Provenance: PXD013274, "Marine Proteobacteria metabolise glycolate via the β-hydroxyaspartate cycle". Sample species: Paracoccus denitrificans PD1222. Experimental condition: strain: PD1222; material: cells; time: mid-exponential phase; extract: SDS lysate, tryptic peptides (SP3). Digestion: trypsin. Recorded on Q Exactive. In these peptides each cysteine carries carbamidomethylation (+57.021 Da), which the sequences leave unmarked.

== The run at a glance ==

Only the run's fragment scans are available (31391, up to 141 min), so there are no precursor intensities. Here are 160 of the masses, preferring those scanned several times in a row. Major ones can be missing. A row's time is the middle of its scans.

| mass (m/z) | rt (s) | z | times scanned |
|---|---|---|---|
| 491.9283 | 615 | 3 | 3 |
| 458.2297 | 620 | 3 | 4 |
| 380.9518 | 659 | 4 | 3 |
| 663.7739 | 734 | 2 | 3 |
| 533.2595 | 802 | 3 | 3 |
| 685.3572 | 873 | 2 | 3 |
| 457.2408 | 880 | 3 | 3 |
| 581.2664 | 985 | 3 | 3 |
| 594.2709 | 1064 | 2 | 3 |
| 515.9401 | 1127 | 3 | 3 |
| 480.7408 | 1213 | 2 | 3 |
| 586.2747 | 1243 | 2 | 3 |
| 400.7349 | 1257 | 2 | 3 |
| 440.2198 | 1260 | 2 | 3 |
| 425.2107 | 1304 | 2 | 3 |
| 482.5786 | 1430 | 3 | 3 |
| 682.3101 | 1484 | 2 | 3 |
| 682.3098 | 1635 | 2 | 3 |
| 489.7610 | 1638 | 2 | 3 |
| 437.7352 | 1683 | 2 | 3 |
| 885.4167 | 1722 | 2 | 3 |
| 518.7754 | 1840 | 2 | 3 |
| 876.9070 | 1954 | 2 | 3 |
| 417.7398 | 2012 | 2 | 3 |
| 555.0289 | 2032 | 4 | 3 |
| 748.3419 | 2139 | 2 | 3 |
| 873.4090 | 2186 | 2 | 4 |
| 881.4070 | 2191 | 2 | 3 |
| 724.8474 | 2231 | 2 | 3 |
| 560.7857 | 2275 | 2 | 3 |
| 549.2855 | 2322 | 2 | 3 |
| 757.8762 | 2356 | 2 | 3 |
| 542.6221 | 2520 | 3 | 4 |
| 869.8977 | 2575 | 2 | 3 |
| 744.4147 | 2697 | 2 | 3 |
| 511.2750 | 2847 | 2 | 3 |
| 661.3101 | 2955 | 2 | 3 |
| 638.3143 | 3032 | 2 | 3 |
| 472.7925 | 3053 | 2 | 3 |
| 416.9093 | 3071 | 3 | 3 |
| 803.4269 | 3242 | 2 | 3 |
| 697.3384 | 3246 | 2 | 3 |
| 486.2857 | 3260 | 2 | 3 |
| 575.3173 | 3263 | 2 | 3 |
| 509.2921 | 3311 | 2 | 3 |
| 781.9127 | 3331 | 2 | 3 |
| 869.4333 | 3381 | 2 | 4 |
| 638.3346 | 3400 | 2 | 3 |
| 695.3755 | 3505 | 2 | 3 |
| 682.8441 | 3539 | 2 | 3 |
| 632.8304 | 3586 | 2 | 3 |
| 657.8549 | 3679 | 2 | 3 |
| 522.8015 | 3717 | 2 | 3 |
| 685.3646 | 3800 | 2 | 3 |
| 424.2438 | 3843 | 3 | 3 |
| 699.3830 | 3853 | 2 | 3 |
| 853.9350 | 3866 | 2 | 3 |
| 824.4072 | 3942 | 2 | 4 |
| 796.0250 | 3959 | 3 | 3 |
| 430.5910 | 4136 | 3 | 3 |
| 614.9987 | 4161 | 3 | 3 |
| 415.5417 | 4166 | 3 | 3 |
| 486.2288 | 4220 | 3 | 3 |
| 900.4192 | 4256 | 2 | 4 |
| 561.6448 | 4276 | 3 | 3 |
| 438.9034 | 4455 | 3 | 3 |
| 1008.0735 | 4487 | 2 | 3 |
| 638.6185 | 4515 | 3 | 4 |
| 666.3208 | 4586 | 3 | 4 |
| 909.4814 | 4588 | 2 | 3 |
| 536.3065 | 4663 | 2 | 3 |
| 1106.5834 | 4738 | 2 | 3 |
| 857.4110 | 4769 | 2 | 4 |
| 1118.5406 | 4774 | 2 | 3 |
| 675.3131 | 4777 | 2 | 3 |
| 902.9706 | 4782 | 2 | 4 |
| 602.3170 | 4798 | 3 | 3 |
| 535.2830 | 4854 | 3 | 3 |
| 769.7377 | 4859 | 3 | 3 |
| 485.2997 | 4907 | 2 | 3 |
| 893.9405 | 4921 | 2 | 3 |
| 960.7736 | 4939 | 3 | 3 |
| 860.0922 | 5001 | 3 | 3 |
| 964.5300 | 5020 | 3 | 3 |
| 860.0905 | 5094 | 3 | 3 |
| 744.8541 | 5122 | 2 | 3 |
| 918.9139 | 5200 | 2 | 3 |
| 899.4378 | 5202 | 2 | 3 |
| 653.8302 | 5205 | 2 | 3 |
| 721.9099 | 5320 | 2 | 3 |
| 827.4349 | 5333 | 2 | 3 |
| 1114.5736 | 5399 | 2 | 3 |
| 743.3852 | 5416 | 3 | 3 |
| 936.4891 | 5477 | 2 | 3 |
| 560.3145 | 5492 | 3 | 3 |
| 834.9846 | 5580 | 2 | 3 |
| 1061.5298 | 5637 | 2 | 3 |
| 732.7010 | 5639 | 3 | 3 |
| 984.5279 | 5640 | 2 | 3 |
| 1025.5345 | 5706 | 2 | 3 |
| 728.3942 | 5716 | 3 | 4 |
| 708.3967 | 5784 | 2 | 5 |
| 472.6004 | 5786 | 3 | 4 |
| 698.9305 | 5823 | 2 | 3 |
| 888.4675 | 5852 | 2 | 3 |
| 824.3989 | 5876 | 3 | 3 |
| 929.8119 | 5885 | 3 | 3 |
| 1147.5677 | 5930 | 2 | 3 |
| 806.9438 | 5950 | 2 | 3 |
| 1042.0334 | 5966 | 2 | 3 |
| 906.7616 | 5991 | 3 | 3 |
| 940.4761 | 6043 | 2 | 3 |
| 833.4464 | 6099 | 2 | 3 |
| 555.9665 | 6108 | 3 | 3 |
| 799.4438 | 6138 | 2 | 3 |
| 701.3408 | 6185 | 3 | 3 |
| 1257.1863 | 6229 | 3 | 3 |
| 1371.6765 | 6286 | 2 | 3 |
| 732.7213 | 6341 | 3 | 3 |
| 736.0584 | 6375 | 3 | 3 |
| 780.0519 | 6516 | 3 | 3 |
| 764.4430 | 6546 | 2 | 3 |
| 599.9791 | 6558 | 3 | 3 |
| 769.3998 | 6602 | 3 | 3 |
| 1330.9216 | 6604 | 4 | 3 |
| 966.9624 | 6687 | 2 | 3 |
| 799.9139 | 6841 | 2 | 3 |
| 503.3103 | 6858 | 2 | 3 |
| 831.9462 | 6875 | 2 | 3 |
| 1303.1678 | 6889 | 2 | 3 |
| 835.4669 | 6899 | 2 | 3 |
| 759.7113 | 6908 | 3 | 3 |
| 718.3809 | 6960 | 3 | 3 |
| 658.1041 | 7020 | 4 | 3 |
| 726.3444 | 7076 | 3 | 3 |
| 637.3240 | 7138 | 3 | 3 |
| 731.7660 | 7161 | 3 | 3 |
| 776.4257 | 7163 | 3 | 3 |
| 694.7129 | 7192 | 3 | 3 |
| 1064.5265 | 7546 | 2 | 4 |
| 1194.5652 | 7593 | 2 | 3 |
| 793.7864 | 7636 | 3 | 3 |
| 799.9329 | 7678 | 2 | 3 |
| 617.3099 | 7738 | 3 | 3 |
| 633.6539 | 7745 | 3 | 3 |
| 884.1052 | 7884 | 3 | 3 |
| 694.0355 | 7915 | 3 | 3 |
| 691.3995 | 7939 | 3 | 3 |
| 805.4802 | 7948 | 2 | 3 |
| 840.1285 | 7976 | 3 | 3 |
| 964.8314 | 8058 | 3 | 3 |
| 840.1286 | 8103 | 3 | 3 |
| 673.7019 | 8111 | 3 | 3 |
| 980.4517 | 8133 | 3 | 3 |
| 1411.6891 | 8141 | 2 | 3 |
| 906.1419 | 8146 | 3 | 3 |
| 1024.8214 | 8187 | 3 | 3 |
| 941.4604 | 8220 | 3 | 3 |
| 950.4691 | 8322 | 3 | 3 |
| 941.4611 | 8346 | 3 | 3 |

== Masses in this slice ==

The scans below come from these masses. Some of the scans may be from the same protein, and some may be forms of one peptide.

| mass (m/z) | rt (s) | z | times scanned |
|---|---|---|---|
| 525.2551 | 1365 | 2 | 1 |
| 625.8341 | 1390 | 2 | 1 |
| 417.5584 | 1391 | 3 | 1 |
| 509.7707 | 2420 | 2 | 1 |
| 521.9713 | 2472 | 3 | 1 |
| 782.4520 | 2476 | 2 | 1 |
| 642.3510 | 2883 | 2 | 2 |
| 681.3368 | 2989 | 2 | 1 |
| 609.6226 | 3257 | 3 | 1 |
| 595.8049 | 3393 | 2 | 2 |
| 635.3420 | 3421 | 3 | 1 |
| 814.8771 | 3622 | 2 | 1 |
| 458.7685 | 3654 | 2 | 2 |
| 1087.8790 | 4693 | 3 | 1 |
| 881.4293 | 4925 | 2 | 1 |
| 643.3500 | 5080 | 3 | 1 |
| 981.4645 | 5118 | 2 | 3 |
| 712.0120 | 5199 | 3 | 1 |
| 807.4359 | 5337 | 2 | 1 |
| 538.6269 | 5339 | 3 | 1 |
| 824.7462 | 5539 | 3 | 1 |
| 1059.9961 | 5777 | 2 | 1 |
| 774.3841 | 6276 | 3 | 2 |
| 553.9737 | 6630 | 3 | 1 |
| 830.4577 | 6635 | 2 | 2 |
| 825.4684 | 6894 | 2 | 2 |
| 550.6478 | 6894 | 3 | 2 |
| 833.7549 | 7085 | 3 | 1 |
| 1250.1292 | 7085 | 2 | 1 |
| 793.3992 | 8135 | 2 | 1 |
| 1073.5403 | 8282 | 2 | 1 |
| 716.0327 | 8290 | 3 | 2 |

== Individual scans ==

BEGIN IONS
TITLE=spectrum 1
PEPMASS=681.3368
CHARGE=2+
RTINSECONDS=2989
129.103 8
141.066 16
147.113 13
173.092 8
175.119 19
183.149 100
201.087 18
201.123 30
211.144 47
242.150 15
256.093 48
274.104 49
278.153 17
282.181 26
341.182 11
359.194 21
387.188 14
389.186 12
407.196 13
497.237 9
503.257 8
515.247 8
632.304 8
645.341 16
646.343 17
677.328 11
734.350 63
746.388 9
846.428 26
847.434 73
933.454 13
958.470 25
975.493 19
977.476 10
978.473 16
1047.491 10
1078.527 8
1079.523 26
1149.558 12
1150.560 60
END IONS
Top candidate: GTDIQLGGNVEMK [90%]
Fragment assignments: 847.43 y8, 734.35 y7, 274.10 b3, 256.09 b3-H2O, 958.47 y9-NH3, 359.19 a4, 975.49 y9, 278.15 y2, 141.07 b2-H2O, 242.15 int(IQ), 387.19 b4, 147.11 y1, 407.20 y3, 389.19 y3-H2O, 677.33 y6, 497.24 b5-H2O, 515.25 b5, 129.10 y1-H2O

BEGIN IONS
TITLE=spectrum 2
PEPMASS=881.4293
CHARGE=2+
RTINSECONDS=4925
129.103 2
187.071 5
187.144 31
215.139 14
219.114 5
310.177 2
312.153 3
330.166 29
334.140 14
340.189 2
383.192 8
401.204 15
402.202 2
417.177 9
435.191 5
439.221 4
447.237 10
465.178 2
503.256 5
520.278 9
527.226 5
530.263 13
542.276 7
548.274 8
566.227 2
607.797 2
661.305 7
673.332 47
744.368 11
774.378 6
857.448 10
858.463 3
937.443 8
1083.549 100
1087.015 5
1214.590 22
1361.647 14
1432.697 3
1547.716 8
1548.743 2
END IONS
Top candidate: TLDAFMPELAPEHYK [99%]
Fragment assignments: 1083.55 y9, 673.33 y5, 187.14 a2, 330.17 b3, 1214.59 y10, 401.20 b4, 215.14 b2, 1361.65 y11, 334.14 int(DAF), 530.26 b5-H2O, 744.37 y6, 447.24 y3, 857.45 y7, 520.28 a5, 1547.72 y13, 383.19 b4-H2O, 548.27 b5, 542.28 y9++, 661.31 b6-H2O, 219.11 int(AF), 527.23 int(PEHY), 187.07 int(DA), 312.15 b3-H2O, 1432.70 y12, 129.10 y1-H2O, 607.80 y10++, 340.19 int(PEL), 465.18 int(DAFM), 310.18 y2

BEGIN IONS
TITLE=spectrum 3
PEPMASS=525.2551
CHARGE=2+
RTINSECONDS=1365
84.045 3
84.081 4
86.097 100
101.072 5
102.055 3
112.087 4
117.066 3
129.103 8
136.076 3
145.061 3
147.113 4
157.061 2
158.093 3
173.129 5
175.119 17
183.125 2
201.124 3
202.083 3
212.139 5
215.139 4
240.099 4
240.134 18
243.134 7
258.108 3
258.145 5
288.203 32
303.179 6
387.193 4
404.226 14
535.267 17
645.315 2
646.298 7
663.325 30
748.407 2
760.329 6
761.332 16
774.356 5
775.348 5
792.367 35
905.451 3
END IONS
Top candidate: GSIEQMTQR [99%]
Fragment assignments: 86.10 immonium L/I, 792.37 y6, 663.33 y5, 240.13 b3-H2O, 535.27 y4, 175.12 y1, 404.23 y3, 243.13 int(IE), 303.18 y2, 101.07 immonium Q, 775.35 y6-NH3, 173.13 int(SI-CO), 774.36 y6-H2O, 258.15 b3, 215.14 int(IE-CO), 112.09 immonium R-NH3, 240.10 int(EQ-H2O), 145.06 b2, 102.06 immonium E, 84.05 immonium E-H2O, 905.45 y7, 258.11 int(EQ), 201.12 int(SI), 117.07 a2, 158.09 y1-NH3, 645.32 y5-H2O

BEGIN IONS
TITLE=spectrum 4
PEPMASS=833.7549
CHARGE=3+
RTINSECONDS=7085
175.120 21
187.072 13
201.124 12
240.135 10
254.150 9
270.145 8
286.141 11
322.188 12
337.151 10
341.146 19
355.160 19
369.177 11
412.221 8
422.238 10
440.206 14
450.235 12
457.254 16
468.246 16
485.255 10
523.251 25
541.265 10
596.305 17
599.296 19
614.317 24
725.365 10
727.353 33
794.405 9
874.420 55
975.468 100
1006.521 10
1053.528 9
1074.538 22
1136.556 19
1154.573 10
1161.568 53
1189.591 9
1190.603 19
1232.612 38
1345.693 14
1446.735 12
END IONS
Top candidate: EGVSIQPENVTLASVTFQNYFR [99%]
Fragment assignments: 975.47 y7, 874.42 y6, 1161.57 y9, 1232.61 y10, 727.35 y5, 614.32 b6, 1074.54 y8, 175.12 y1, 355.16 b4-H2O, 341.15 int(PEN), 599.30 y4, 1136.56 b11-H2O, 596.31 b6-H2O, 468.25 b5-H2O, 1345.69 y11, 187.07 b2, 1446.74 y12, 201.12 int(SI), 322.19 y2, 286.14 b3, 541.27 int(PENVT), 485.26 y3, 1154.57 b11, 1053.53 b10

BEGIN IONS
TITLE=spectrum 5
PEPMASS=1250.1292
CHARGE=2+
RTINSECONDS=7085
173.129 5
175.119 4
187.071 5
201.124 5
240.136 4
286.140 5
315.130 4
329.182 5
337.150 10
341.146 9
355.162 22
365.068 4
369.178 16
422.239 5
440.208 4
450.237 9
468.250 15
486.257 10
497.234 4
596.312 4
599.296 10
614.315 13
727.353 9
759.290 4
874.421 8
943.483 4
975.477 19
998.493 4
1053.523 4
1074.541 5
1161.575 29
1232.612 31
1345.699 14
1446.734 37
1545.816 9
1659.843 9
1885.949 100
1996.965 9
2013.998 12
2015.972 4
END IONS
The same neutral mass as scan 4, at another charge and at about the same time. Recurring here: scan 4's y5, y6, y7, y8, y9, y10, y11 and y12.
Top candidate: EGVSIQPENVTLASVTFQNYFR [99%]
Fragment assignments: 1885.95 y16, 1446.73 y12, 1232.61 y10, 1161.58 y9, 355.16 b4-H2O, 975.48 y7, 468.25 b5-H2O, 1345.70 y11, 614.32 b6, 2014.00 y17, 599.30 y4, 486.26 b5, 1659.84 y14, 1545.82 y13, 727.35 y5, 341.15 int(PEN), 874.42 y6, 329.18 int(SIQ), 173.13 int(SI-CO), 187.07 b2, 201.12 int(SI), 1074.54 y8, 286.14 b3, 596.31 b6-H2O, 175.12 y1, 943.48 y16++, 998.49 y17-H2O++, 1053.52 b10

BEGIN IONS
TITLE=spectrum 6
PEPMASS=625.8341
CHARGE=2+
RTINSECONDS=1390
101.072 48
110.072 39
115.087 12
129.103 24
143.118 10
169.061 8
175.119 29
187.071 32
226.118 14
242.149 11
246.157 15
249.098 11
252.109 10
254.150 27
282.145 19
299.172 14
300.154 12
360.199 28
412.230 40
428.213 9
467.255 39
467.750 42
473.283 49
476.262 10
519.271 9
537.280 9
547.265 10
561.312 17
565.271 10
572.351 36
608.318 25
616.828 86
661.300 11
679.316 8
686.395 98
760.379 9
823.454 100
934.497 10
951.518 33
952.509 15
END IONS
Top candidate: EGIQHNVLNAR [99%]
Fragment assignments: 823.45 y7, 686.40 y6, 616.83 p-H2O++, 473.28 y4, 101.07 immonium Q, 467.75 y8-NH3++, 412.23 y7++, 110.07 immonium H, 572.35 y5, 951.52 y8, 187.07 b2, 175.12 y1, 360.20 y3, 282.15 b3-H2O, 561.31 y10++, 246.16 y2, 299.17 int(GIQ), 300.15 b3, 661.30 b6-H2O, 242.15 int(IQ), 476.26 y8++, 547.27 b5-H2O, 565.27 b5, 252.11 int(HN), 537.28 a5, 760.38 b7-H2O, 428.21 b4, 169.06 b2-H2O, 679.32 b6

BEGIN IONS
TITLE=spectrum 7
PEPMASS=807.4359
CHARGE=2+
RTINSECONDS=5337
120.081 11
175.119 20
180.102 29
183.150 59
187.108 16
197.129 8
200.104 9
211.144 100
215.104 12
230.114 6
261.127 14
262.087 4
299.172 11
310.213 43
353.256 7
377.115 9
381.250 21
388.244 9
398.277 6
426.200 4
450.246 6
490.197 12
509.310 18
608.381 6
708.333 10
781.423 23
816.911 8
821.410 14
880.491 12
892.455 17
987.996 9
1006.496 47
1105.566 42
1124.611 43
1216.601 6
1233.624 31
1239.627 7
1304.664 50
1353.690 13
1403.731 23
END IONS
Top candidate: PLVAQVNALEEQFR [99%]
Fragment assignments: 211.14 b2, 183.15 a2, 1304.66 y11, 1006.50 y8, 310.21 b3, 1105.57 y9, 1233.62 y10, 1403.73 y12, 381.25 b4, 175.12 y1, 509.31 b5, 892.46 y7, 821.41 y6, 120.08 immonium F, 299.17 int(VAQ), 708.33 y5, 200.10 int(AQ), 353.26 a4, 1216.60 y10-NH3, 608.38 b6, 450.25 y3

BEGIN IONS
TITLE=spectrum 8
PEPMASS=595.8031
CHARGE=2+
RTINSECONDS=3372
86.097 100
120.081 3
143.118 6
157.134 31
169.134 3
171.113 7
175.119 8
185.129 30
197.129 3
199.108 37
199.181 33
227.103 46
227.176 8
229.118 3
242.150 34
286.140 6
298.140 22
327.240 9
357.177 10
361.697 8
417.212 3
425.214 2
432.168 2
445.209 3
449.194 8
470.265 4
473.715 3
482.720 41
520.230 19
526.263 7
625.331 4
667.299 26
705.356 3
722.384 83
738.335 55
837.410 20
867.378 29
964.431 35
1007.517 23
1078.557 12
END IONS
Top candidate: LLPEAFANCR [99%]
Fragment assignments: 86.10 immonium L/I, 738.34 y6, 227.10 int(PE), 482.72 y8++, 199.11 int(PE-CO), 964.43 y8, 199.18 a2, 867.38 y7, 667.30 y5, 298.14 int(PEA), 520.23 y4, 227.18 b2, 175.12 y1, 449.19 y3, 120.08 immonium F, 445.21 int(PEAF), 473.72 y8-H2O++, 432.17 y3-NH3
Likely also present: IAGLDPVTSYR (2+, m/z 596.32): 185.13 b2, 242.15 b3, 425.21 y3, 526.26 y4, 625.33 y5, 722.38 y6, 837.41 y7, 1007.52 y9, 1078.56 y10

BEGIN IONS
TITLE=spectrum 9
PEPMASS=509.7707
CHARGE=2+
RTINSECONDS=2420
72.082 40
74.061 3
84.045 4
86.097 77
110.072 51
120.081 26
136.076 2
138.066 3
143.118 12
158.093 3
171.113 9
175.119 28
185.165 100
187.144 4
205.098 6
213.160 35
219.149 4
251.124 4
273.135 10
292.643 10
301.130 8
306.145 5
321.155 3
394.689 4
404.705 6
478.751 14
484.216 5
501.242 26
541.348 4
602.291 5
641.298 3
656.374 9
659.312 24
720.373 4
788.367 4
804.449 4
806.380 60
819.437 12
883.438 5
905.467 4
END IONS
Top candidate: LVFGTPNDR [99%]
Fragment assignments: 185.17 a2, 86.10 immonium L/I, 806.38 y7, 72.08 immonium V, 213.16 b2, 175.12 y1, 120.08 immonium F, 501.24 y4, 659.31 y6, 292.64 y5-H2O++, 205.10 int(FG), 602.29 y5, 306.15 int(FGT), 484.22 y4-NH3, 394.69 y7-H2O++, 788.37 y7-H2O, 251.12 y4++, 641.30 y6-H2O, 74.06 immonium T, 321.16 y6-H2O++, 158.09 y1-NH3

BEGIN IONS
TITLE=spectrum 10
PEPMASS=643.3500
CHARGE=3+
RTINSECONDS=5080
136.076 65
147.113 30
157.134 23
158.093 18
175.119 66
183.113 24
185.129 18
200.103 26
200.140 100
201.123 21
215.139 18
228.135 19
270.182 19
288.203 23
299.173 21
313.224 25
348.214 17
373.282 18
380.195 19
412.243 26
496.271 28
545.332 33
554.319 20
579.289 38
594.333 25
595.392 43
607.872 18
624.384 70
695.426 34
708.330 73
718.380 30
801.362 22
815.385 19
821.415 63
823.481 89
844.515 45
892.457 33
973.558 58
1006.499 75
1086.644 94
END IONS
Relative to scan 7, this peptide measures about 314.17 Da heavier. Shared peaks include that scan's y1, y5, y6, y7 and y8. Shifted by that mass: that scan's b3 to 624.38 (b6 here), b4 to 695.43 (b7 here), b5 to 823.48 (b8 here).
Top candidate: SARPLVAQVNALEEQFR [99%]
Fragment assignments: 823.48 b8, 1006.50 y8, 708.33 y5, 624.38 b6, 175.12 y1, 821.42 y6, 579.29 y4, 695.43 b7, 892.46 y7, 200.10 int(AQ), 412.24 b8++, 157.13 int(AL-CO), 299.17 int(VAQ), 554.32 b11++, 228.14 int(QV), 185.13 int(AL), 158.09 b3++, 348.21 b7++
Likely also present: AKLESLVGDLIK (2+, m/z 643.39): 147.11 y1, 200.14 b2, 313.22 b3, 373.28 y3, 545.33 y5, 844.52 y8, 973.56 y9, 1086.64 y10

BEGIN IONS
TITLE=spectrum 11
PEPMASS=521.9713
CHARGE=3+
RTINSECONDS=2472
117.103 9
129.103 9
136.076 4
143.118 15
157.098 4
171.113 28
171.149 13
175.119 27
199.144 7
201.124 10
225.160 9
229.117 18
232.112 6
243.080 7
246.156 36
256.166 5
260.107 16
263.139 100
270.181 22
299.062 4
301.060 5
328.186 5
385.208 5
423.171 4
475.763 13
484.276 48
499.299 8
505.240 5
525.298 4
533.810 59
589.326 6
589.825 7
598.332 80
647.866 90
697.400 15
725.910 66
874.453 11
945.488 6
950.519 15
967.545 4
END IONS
Top candidate: LGVVEVPTNRPVQR [99%]
Fragment assignments: 647.87 y11++, 598.33 y10++, 725.91 y13++, 533.81 y9++, 484.28 y8++, 171.11 b2, 175.12 y1, 270.18 b3, 229.12 int(VE), 697.40 y12++, 143.12 a2, 950.52 y8-NH3, 475.76 y8-NH3++, 171.15 int(VV-CO), 201.12 int(VE-CO), 129.10 int(GV-CO), 499.30 y4, 199.14 int(VV), 589.83 y10-H2O++ iso1, 589.33 y10-H2O++, 328.19 int(VVE), 385.21 int(GVVE), 256.17 int(GVV), 157.10 int(GV), 525.30 y9-NH3++, 967.55 y8

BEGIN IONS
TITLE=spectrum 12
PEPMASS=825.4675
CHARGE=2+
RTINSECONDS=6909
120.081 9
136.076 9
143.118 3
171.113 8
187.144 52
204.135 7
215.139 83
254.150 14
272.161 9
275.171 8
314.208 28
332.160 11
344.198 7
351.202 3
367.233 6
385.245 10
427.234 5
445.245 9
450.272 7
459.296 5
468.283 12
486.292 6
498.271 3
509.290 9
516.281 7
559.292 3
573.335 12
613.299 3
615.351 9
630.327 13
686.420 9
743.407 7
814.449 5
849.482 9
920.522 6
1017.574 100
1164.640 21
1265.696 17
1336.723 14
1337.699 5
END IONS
Top candidate: TLVATFPAYLNALAGK [99%]
Fragment assignments: 1017.57 y10, 215.14 b2, 187.14 a2, 314.21 b3, 1164.64 y11, 1265.70 y12, 254.15 int(VAT-H2O), 1336.72 y13, 630.33 int(PAYLNA), 468.28 b5-H2O, 573.34 y6, 332.16 int(PAY), 385.25 b4, 272.16 int(VAT), 445.25 int(PAYL), 686.42 y7, 509.29 y10++, 615.35 b6-H2O, 849.48 y8, 120.08 immonium F, 136.08 immonium Y, 171.11 int(VA), 275.17 y3, 204.14 y2, 367.23 b4-H2O, 486.29 b5, 920.52 y9, 459.30 y5, 559.29 int(PAYLN), 143.12 int(VA-CO)

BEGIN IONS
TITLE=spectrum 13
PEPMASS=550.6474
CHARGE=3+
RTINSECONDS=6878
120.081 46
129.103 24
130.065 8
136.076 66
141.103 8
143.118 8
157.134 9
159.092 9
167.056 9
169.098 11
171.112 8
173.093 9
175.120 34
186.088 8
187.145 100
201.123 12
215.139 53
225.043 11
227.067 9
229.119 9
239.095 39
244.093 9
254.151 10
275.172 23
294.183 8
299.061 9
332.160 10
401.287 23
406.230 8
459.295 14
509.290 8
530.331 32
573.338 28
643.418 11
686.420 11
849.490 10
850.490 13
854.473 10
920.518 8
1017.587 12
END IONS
The same neutral mass as scan 12, at another charge. Recurring here: that scan's y3, y5, y6, y7, y8, y9, y10 and y10++.
Top candidate: TLVATFPAYLNALAGK [99%]
Fragment assignments: 187.15 a2, 136.08 immonium Y, 215.14 b2, 120.08 immonium F, 573.34 y6, 129.10 y1-H2O, 275.17 y3, 459.30 y5, 1017.59 y10, 169.10 int(PA), 686.42 y7, 849.49 y8, 332.16 int(PAY), 173.09 int(AT), 143.12 int(VA-CO), 920.52 y9, 509.29 y10++, 141.10 int(PA-CO), 186.09 int(NA), 171.11 int(VA)

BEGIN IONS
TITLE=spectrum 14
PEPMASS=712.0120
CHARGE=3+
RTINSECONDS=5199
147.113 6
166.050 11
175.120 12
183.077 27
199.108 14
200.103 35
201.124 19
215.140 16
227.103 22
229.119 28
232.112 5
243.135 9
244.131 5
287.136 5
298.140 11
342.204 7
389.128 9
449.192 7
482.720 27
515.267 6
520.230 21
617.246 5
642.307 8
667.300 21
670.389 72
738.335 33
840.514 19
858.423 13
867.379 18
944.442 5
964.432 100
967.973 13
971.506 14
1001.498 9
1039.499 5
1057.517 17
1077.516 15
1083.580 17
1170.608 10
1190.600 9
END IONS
Relative to scan 8, the neutral mass is about 943.42 Da heavier. Shared peaks include that scan's y1, y3, y4, y5, y6, y7, y8 and y8++. Shifted by that mass: scan 8's b2 to 1170.61 (b11 here).
Top candidate: AQSGEDLDKLLPEAFANCR [99%]
Fragment assignments: 964.43 y8, 200.10 b2, 738.34 y6, 183.08 b2-NH3, 482.72 y8++, 227.10 int(PE), 667.30 y5, 520.23 y4, 867.38 y7, 1057.52 b10, 1077.52 y9, 199.11 int(PE-CO), 967.97 y17++, 175.12 y1, 298.14 int(PEA), 1170.61 b11, 1190.60 y10, 389.13 int(SGED), 449.19 y3, 1039.50 b10-H2O, 244.13 int(DK), 287.14 b3, 944.44 b9
Likely also present: DLLDQGIPGEVIR (2+, m/z 712.89): 229.12 b2, 342.20 b3, 642.31 b6, 670.39 y6, 1083.58 y10

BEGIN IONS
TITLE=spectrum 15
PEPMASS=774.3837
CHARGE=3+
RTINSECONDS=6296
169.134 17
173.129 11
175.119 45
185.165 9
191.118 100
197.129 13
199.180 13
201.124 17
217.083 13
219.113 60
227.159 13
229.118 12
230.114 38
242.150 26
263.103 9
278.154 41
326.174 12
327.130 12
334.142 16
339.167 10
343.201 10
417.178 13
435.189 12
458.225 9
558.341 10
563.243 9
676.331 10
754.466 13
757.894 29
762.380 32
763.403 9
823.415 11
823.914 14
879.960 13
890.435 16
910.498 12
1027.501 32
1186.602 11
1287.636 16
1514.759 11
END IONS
Top candidate: AFDTQLMGGIFLHQGNIAEMK [99%]
Fragment assignments: 191.12 a2, 219.11 b2, 278.15 y2, 230.11 int(TQ), 1027.50 y9, 762.38 y7, 757.89 y14++, 242.15 int(QL), 1287.64 y11, 890.44 y8, 334.14 b3, 823.91 y15++ iso1, 879.96 y16++, 417.18 b4-H2O, 217.08 int(DT), 435.19 b4, 823.42 y15++, 1514.76 y14, 343.20 int(TQL), 676.33 b6, 563.24 b5, 263.10 int(FD), 458.23 int(DTQL)

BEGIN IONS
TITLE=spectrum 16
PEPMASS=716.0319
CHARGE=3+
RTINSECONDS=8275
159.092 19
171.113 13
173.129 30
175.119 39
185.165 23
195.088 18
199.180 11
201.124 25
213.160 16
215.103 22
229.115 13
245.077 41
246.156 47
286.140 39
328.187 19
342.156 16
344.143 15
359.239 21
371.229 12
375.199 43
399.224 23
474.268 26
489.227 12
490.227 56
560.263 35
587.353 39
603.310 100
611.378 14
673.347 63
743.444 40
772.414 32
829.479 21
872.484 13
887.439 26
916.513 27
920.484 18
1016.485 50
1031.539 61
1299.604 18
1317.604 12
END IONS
Top candidate: GHFFAIVDEVDSILIDEAR [99%]
Fragment assignments: 603.31 y5, 673.35 b6, 1031.54 y9, 490.23 y4, 1016.49 b9, 246.16 y2, 375.20 y3, 245.08 int(DE), 175.12 y1, 560.26 b5, 772.41 b7, 173.13 int(SI-CO), 916.51 y8, 887.44 b8, 201.12 int(SI), 185.17 int(IV-CO), 215.10 int(VD), 829.48 y7, 328.19 int(IVD), 195.09 b2, 1299.60 b12-H2O, 213.16 int(IV), 342.16 b3, 344.14 int(VDE), 489.23 b4, 1317.60 b12
Likely also present: VADLVLVPVATSHVDLWATEGVLDLAR (4+, m/z 715.65): 171.11 b2, 286.14 b3, 359.24 y3, 399.22 b4, 474.27 y4, 587.35 y5, 611.38 b6, 743.44 y7, 872.48 y8

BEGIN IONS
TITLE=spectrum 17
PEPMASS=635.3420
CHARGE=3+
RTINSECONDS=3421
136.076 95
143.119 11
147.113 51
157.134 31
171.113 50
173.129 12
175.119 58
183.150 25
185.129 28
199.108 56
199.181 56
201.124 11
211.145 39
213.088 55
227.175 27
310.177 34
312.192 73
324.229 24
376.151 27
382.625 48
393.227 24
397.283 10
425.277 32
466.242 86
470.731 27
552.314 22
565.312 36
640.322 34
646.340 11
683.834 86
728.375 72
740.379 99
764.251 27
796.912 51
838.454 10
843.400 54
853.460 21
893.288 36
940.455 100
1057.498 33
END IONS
Top candidate: TPLIISGPSQDRSELYK [90%]
Fragment assignments: 740.38 y13++, 136.08 immonium Y, 683.83 y12++, 312.19 b3, 199.11 b2, 199.18 int(LI-CO), 147.11 y1, 796.91 y14++, 171.11 a2, 211.15 int(PL), 310.18 y2, 640.32 y11++, 425.28 b4, 227.18 int(LI), 183.15 int(PL-CO), 324.23 int(PLI), 853.46 y15++, 173.13 int(IS-CO), 201.12 int(IS), 397.28 a4

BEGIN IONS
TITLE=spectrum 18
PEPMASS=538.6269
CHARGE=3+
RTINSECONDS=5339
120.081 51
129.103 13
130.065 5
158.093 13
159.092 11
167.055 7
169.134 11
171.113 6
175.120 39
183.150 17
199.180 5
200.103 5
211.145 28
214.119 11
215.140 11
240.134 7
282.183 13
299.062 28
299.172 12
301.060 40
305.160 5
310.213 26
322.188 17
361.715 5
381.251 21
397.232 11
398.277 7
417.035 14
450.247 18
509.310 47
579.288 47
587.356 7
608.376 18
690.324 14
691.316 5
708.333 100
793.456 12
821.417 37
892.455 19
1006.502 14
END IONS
The same neutral mass as scan 7, in a different charge state and at about the same time. The peaks in common include scan 7's b5, b6, y1, y3, y5, y6, y7 and y8.
Top candidate: PLVAQVNALEEQFR [99%]
Fragment assignments: 708.33 y5, 120.08 immonium F, 579.29 y4, 509.31 b5, 175.12 y1, 821.42 y6, 211.15 b2, 310.21 b3, 381.25 b4, 892.46 y7, 450.25 y3, 608.38 b6, 322.19 y2, 183.15 a2, 690.32 y5-H2O, 1006.50 y8, 158.09 y1-NH3, 793.46 b8, 299.17 int(VAQ), 214.12 int(VN), 171.11 int(VA), 305.16 y2-NH3, 200.10 int(AQ)

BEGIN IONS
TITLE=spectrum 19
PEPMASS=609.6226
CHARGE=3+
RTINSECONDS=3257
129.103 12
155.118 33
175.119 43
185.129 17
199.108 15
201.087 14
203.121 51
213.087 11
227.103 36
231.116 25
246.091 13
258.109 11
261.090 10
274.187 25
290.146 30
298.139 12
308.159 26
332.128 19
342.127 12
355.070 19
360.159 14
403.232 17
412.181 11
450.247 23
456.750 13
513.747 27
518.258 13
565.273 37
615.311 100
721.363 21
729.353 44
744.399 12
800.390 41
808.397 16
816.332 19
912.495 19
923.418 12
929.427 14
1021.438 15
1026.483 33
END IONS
Top candidate: VMEALAADPEANPDEVR [99%]
Fragment assignments: 615.31 b6, 203.12 a2, 729.35 y6, 175.12 y1, 800.39 y7, 227.10 int(PE), 1026.48 y9, 513.75 y9++, 308.16 y5++, 274.19 y2, 231.12 b2, 332.13 int(MEA), 185.13 int(AL), 403.23 y3, 199.11 int(PE-CO), 929.43 y8, 201.09 int(EA), 360.16 b3, 518.26 y4, 298.14 int(PEA), 342.13 int(DPE), 412.18 int(PEAN), 258.11 int(AAD), 213.09 int(DP), 261.09 int(ME)
Likely also present: MNIDASSSTDSGVDFGAR (3+, m/z 610.60): 246.09 b2, 450.25 y4, 565.27 y5, 721.36 y7, 808.40 y8, 923.42 y9

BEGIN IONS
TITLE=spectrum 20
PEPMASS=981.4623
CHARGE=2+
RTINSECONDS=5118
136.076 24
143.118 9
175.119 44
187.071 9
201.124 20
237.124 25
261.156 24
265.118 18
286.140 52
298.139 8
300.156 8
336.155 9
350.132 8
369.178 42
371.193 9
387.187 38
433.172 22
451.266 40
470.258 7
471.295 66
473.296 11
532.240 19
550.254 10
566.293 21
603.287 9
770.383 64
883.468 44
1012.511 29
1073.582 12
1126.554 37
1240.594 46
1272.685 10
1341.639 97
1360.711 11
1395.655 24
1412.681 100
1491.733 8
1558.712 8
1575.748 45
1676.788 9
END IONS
Top candidate: ADVTYATNNELGFDYLR [99%]
Fragment assignments: 1412.68 y12, 1341.64 y11, 770.38 y6, 286.14 b3, 1240.59 y10, 1575.75 y13, 883.47 y7, 175.12 y1, 369.18 b4-H2O, 451.27 y3, 387.19 b4, 1126.55 y9, 1012.51 y8, 237.12 int(TY-CO), 136.08 immonium Y, 1395.66 y12-NH3, 566.29 y4, 201.12 int(VT), 532.24 b5-H2O, 265.12 int(TY), 550.25 b5, 187.07 b2, 1676.79 y14, 336.16 int(TYA), 300.16 int(ELG), 1558.71 y13-NH3

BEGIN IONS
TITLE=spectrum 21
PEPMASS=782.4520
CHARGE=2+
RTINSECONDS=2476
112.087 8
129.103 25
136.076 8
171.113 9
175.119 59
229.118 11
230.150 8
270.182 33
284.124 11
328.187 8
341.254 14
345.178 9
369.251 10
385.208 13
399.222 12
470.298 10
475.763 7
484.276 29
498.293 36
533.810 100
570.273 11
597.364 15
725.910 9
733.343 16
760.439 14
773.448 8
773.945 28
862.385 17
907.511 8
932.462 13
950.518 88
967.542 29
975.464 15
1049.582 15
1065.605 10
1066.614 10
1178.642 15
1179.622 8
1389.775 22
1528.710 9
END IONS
The same neutral mass as scan 11, at another charge and at about the same time. The peaks in common include scan 11's b2, b3, y1, y8, y8++, y9++ and y13++.
Top candidate: LGVVEVPTNRPVQR [99%]
Fragment assignments: 533.81 y9++, 950.52 y8-NH3, 175.12 y1, 498.29 b5, 270.18 b3, 967.54 y8, 484.28 y8++, 773.95 p-NH3++, 1389.78 b13, 1049.58 y9-NH3, 597.36 b6, 341.25 a4, 385.21 int(GVVE), 229.12 int(VE), 369.25 b4, 1066.61 y9, 470.30 a5, 1065.61 b10, 171.11 b2, 725.91 y13++, 773.45 p-H2O++, 328.19 int(VVE), 112.09 immonium R-NH3, 475.76 y8-NH3++
Likely also present: TKDPTFQPEGAAQLEYGSHNR (3+, m/z 782.71): 230.15 b2, 345.18 b3, 570.27 y5, 733.34 y6, 862.39 y7, 975.46 y8, 1528.71 y14

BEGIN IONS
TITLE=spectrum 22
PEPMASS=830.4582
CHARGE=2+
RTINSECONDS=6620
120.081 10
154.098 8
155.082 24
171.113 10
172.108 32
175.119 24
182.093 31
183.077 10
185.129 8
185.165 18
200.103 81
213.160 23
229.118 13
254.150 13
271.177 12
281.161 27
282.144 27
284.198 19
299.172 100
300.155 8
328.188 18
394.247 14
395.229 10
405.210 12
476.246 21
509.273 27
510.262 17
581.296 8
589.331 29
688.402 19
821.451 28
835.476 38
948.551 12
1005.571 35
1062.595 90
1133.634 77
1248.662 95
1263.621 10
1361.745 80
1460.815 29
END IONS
Top candidate: QAVLDAGGLFVLATER [99%]
Fragment assignments: 299.17 b3, 1248.66 y12, 1062.60 y10, 200.10 b2, 1361.75 y13, 1133.63 y11, 835.48 y7, 1005.57 y9, 172.11 a2, 182.09 b2-H2O, 589.33 y5, 1460.82 y14, 821.45 p-H2O++, 281.16 b3-H2O, 282.14 b3-NH3, 509.27 b5-H2O, 175.12 y1, 213.16 int(VL), 476.25 y4, 688.40 y6, 284.20 int(AVL), 328.19 int(VLD), 185.17 int(VL-CO), 510.26 b5-NH3, 394.25 b4-H2O, 229.12 int(LD), 405.21 y3, 948.55 y8, 271.18 a3, 395.23 b4-NH3, 183.08 b2-NH3, 120.08 immonium F, 171.11 int(AV), 185.13 int(LA), 581.30 b6-NH3, 300.16 int(LDA)

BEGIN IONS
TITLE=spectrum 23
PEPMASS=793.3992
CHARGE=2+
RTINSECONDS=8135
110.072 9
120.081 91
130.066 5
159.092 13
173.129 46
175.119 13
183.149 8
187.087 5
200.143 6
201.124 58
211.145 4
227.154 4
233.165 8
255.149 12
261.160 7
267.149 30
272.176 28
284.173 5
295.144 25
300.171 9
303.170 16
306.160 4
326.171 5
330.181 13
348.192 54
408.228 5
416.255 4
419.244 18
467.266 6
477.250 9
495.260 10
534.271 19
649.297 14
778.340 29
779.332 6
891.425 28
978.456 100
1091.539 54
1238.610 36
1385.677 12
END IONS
Top candidate: SLFFLSLEDDLMR [99%]
Fragment assignments: 978.46 y8, 120.08 immonium F, 201.12 b2, 1091.54 y9, 348.19 b3, 173.13 a2, 1238.61 y10, 267.15 int(FF-CO), 778.34 y6, 891.43 y7, 295.14 int(FF), 534.27 y4, 419.24 y3, 649.30 y5, 330.18 b3-H2O, 175.12 y1, 1385.68 y11, 495.26 b4, 477.25 b4-H2O, 233.17 int(LF-CO), 261.16 int(LF), 467.27 a4, 408.23 int(LFF), 306.16 y2

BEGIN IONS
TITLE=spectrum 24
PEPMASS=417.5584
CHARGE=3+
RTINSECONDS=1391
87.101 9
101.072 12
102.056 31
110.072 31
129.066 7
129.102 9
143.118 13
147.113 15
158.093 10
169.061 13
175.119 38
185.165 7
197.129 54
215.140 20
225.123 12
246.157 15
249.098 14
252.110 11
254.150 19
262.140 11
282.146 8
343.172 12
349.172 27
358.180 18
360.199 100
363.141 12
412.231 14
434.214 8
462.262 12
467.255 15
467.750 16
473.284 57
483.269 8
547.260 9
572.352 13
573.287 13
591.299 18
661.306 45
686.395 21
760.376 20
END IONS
Same neutral mass as scan 6, at another charge and at about the same time. Recurring here: that scan's y1, y2, y3, y4, y5, y6 and y7++.
Top candidate: EGIQHNVLNAR [99%]
Fragment assignments: 360.20 y3, 473.28 y4, 661.31 b6-H2O, 175.12 y1, 102.06 a1, 110.07 immonium H, 686.40 y6, 760.38 b7-H2O, 467.75 y8-NH3++, 246.16 y2, 412.23 y7++, 169.06 b2-H2O, 572.35 y5, 101.07 immonium Q, 343.17 y3-NH3, 252.11 int(HN), 158.09 y1-NH3, 547.26 b5-H2O, 282.15 b3-H2O

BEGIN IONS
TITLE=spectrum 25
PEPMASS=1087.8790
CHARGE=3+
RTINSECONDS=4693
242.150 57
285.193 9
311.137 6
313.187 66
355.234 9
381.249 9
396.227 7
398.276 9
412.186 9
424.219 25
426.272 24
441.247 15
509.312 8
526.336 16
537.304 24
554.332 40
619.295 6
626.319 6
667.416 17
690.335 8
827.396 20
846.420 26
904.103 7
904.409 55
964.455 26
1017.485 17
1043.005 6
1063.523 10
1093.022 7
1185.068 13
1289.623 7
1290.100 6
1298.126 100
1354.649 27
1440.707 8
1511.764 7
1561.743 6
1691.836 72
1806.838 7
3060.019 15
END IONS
Top candidate: LQAAGILPEGQTLYDPESTTIVHHANQAMR [90%]
Fragment assignments: 1298.13 y23++, 1691.84 y15, 313.19 b3, 242.15 b2, 554.33 b6, 1354.65 y24++, 964.46 y8, 846.42 y15++, 424.22 b5-NH3, 537.30 b6-NH3, 827.40 y7, 667.42 b7, 526.34 a6, 441.25 b5, 1185.07 y21++, 1063.52 y9, 412.19 int(PEGQ), 355.23 int(AGIL), 285.19 a3, 381.25 int(GILP), 690.34 y6, 626.32 int(PEGQTL), 619.30 y5

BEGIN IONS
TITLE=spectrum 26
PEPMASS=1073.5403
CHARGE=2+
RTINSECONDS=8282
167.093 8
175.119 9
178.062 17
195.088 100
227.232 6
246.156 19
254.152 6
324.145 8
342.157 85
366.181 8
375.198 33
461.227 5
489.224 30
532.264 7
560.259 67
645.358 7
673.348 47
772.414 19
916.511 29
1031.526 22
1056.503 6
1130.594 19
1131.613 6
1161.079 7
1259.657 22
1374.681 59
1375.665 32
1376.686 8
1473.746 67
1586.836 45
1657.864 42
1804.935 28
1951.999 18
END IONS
The same neutral mass as scan 16, in a different charge state and at about the same time. Shared peaks include that scan's b5, b6, b7, y1, y2, y3, y8 and y9.
Top candidate: GHFFAIVDEVDSILIDEAR [99%]
Fragment assignments: 195.09 b2, 342.16 b3, 1473.75 y13, 560.26 b5, 1374.68 y12, 673.35 b6, 1586.84 y14, 1657.86 y15, 375.20 y3, 489.22 b4, 916.51 y8, 1804.94 y16, 1031.53 y9, 1259.66 y11, 246.16 y2, 772.41 b7, 1130.59 y10, 1952.00 y17, 175.12 y1, 366.18 int(FFA), 324.15 b3-H2O, 167.09 a2, 532.26 a5, 461.23 a4

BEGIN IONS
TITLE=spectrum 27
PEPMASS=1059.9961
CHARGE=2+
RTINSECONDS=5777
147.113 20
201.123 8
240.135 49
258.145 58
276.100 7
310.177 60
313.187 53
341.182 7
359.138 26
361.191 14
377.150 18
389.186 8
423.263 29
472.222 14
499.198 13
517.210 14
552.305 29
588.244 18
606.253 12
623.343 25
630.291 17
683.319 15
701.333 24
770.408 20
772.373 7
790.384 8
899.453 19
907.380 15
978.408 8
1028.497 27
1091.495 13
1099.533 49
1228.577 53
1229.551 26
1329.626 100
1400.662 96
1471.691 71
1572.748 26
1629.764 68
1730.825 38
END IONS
Top candidate: LSGMTGTAATEAEEFAEIYK [99%]
Fragment assignments: 1329.63 y11, 1400.66 y12, 1471.69 y13, 1629.76 y15, 310.18 y2, 258.15 b3, 1228.58 y10, 240.14 b3-H2O, 1099.53 y9, 1730.83 y16, 423.26 y3, 552.31 y4, 1028.50 y8, 1572.75 y14, 623.34 y5, 701.33 b8-H2O, 147.11 y1, 770.41 y6, 899.45 y7, 377.15 int(SGMT), 630.29 b7-H2O, 472.22 b5-H2O, 361.19 a4, 389.19 b4, 201.12 b2, 790.38 b9, 772.37 b9-H2O, 276.10 int(SGM)

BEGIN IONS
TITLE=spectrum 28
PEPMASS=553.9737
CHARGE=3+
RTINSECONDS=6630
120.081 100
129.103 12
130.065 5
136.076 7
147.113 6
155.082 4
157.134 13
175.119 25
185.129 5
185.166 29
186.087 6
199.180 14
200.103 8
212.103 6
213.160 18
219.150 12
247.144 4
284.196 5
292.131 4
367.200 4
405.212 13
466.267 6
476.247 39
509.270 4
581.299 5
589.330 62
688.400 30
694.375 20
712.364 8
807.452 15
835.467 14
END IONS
Same neutral mass as scan 22, in a different charge state and at about the same time. The peaks in common include scan 22's b2, y1, y3, y4, y5, y6 and y7.
Top candidate: QAVLDAGGLFVLATER [99%]
Fragment assignments: 120.08 immonium F, 589.33 y5, 476.25 y4, 688.40 y6, 185.17 int(VL-CO), 175.12 y1, 213.16 int(VL), 835.47 y7, 405.21 y3, 157.13 int(LA-CO), 219.15 int(FV-CO), 712.36 b8, 200.10 b2, 186.09 int(AGG), 466.27 y8-NH3++, 581.30 b6-NH3, 284.20 int(AVL), 185.13 int(LA), 247.14 int(FV), 509.27 b5-H2O

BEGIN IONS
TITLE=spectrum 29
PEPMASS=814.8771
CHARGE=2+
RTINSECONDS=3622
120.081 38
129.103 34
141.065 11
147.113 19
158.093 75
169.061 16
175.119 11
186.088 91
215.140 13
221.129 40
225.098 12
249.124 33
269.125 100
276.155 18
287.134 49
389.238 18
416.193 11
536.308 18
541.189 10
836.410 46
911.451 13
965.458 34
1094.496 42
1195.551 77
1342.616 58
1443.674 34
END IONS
Top candidate: NATFTEEGNEFLEK [99%]
Fragment assignments: 269.13 b3-H2O, 186.09 b2, 1195.55 y10, 158.09 a2, 1342.62 y11, 287.13 b3, 836.41 y7, 1094.50 y9, 221.13 int(TF-CO), 120.08 immonium F, 1443.67 y12, 129.10 y1-H2O, 965.46 y8, 249.12 int(TF), 147.11 y1, 276.16 y2, 536.31 y4, 389.24 y3, 169.06 b2-NH3, 416.19 b4-H2O

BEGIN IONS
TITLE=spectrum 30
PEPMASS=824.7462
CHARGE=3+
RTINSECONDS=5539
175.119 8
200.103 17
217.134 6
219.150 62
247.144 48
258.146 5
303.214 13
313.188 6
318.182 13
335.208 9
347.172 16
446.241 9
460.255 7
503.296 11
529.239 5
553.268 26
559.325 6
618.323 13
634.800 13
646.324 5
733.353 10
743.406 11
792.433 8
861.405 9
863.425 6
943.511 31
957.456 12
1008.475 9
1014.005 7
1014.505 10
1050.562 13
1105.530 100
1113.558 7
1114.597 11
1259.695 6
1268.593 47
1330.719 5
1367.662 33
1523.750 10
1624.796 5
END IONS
Top candidate: VFAQLGMTTGVVYPFQDDAEKR [99%]
Fragment assignments: 1105.53 y9, 219.15 a2, 247.14 b2, 1268.59 y10, 1367.66 y11, 553.27 y9++, 200.10 int(AQ), 347.17 int(FAQ), 318.18 b3, 634.80 y10++, 618.32 y5, 303.21 y2, 957.46 y17++, 503.30 y4, 1523.75 y13, 733.35 y6, 1014.51 y18++ iso1, 1008.48 y8, 861.41 y7, 446.24 b4, 175.12 y1, 460.26 int(FAQL), 1014.01 y18++, 1113.56 y20++, 559.33 b5, 313.19 int(AQL), 863.43 y15++, 258.15 int(EK), 1624.80 y14

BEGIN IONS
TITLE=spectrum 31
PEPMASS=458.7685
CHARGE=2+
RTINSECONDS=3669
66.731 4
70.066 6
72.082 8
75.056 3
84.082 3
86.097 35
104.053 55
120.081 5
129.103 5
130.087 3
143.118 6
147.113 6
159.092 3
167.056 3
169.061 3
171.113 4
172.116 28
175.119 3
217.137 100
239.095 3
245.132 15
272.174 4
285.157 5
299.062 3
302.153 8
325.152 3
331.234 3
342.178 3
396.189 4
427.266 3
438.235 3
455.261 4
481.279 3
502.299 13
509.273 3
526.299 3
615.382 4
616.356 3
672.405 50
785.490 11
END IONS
Top candidate: MLGIGNLAK [50%]; or MLGLGNLAK [50%]
Mass alone cannot separate the I and L versions.
Fragment assignments under the best match: 217.14 a2, 104.05 immonium M, 672.41 y7, 86.10 immonium L/I, 245.13 b2, 502.30 y5, 785.49 y8, 302.15 b3, 143.12 int(LG-CO), 147.11 y1, 285.16 int(IGN), 129.10 y1-H2O, 171.11 int(LG), 615.38 y6, 331.23 y3, 84.08 immonium K-NH3, 130.09 y1-NH3, 427.27 y4-H2O, 342.18 int(GIGN)

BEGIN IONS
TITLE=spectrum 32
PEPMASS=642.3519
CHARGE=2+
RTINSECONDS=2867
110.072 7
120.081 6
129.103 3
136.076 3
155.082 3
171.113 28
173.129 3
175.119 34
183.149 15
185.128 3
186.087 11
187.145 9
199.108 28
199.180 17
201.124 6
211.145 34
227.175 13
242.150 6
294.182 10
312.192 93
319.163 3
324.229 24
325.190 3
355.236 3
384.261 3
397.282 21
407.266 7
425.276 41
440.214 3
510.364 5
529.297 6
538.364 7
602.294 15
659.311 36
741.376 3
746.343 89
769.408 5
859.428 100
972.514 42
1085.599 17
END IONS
Against scan 17, the neutral mass is about 620.31 Da lighter. The peaks in common include that scan's b2, b3 and b4.
Top candidate: TPLIISGPSQDR [99%]
Fragment assignments: 859.43 y8, 312.19 b3, 746.34 y7, 972.51 y9, 425.28 b4, 659.31 y6, 175.12 y1, 211.15 int(PL), 199.11 b2, 171.11 a2, 324.23 int(PLI), 397.28 a4, 199.18 int(LI-CO), 1085.60 y10, 183.15 int(PL-CO), 602.29 y5, 227.18 int(LI), 294.18 b3-H2O, 538.36 b5, 407.27 b4-H2O, 201.12 int(IS), 510.36 a5, 173.13 int(IS-CO), 155.08 int(GP)

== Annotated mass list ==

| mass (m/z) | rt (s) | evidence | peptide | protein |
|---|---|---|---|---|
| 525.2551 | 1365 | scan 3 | GSIEQMTQR | secA |
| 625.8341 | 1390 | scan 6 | EGIQHNVLNAR | secA |
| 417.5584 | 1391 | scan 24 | EGIQHNVLNAR | secA |
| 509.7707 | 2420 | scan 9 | LVFGTPNDR | secA |
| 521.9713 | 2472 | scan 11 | LGVVEVPTNRPVQR | secA |
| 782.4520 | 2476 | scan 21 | LGVVEVPTNRPVQR | secA |
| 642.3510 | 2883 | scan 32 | TPLIISGPSQDR | secA |
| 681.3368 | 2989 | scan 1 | GTDIQLGGNVEMK | secA |
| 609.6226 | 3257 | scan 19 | VMEALAADPEANPDEVR | secA |
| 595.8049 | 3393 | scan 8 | LLPEAFANCR | secA |
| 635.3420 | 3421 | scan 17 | TPLIISGPSQDRSELYK | secA |
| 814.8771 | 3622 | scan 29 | NATFTEEGNEFLEK | secA |
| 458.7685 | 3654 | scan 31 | MLGIGNLAK (I or L uncertain) | secA |
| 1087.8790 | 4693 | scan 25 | LQAAGILPEGQTLYDPESTTIVHHANQAMR | secA |
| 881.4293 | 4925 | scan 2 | TLDAFMPELAPEHYK | secA |
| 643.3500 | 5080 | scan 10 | SARPLVAQVNALEEQFR | secA |
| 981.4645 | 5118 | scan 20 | ADVTYATNNELGFDYLR | secA |
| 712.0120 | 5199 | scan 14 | AQSGEDLDKLLPEAFANCR | secA |
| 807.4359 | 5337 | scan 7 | PLVAQVNALEEQFR | secA |
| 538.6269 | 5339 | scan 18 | PLVAQVNALEEQFR | secA |
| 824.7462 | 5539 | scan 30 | VFAQLGMTTGVVYPFQDDAEKR | secA |
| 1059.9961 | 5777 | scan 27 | LSGMTGTAATEAEEFAEIYK | secA |
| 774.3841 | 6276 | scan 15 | AFDTQLMGGIFLHQGNIAEMK | secA |
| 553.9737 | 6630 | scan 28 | QAVLDAGGLFVLATER | secA |
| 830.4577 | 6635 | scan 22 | QAVLDAGGLFVLATER | secA |
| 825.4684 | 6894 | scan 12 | TLVATFPAYLNALAGK | secA |
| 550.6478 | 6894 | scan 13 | TLVATFPAYLNALAGK | secA |
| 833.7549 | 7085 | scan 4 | EGVSIQPENVTLASVTFQNYFR | secA |
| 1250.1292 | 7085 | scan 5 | EGVSIQPENVTLASVTFQNYFR | secA |
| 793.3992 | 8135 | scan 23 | SLFFLSLEDDLMR | secA |
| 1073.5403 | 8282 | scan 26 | GHFFAIVDEVDSILIDEAR | secA |
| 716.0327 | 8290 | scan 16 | GHFFAIVDEVDSILIDEAR | secA |

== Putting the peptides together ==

- Scans 1, 2, 3, 4, 5, 6, 7, 8, 9, 10, 11, 12, 13, 14, 15, 16, 17, 18, 19, 20, 21, 22, 23, 24, 25, 26, 27, 28, 29, 30, 31 and 32: 25 peptides of Protein translocase subunit SecA (secA, A1B592). These scans cover residues 1-18, 22-38, 56-74, 85-105, 111-126, 148-169, 174-190, 195-254, 261-274, 276-305, 351-372, 377-410, 462-472, 500-529, 541-556 and 579-591 of its 901 residues.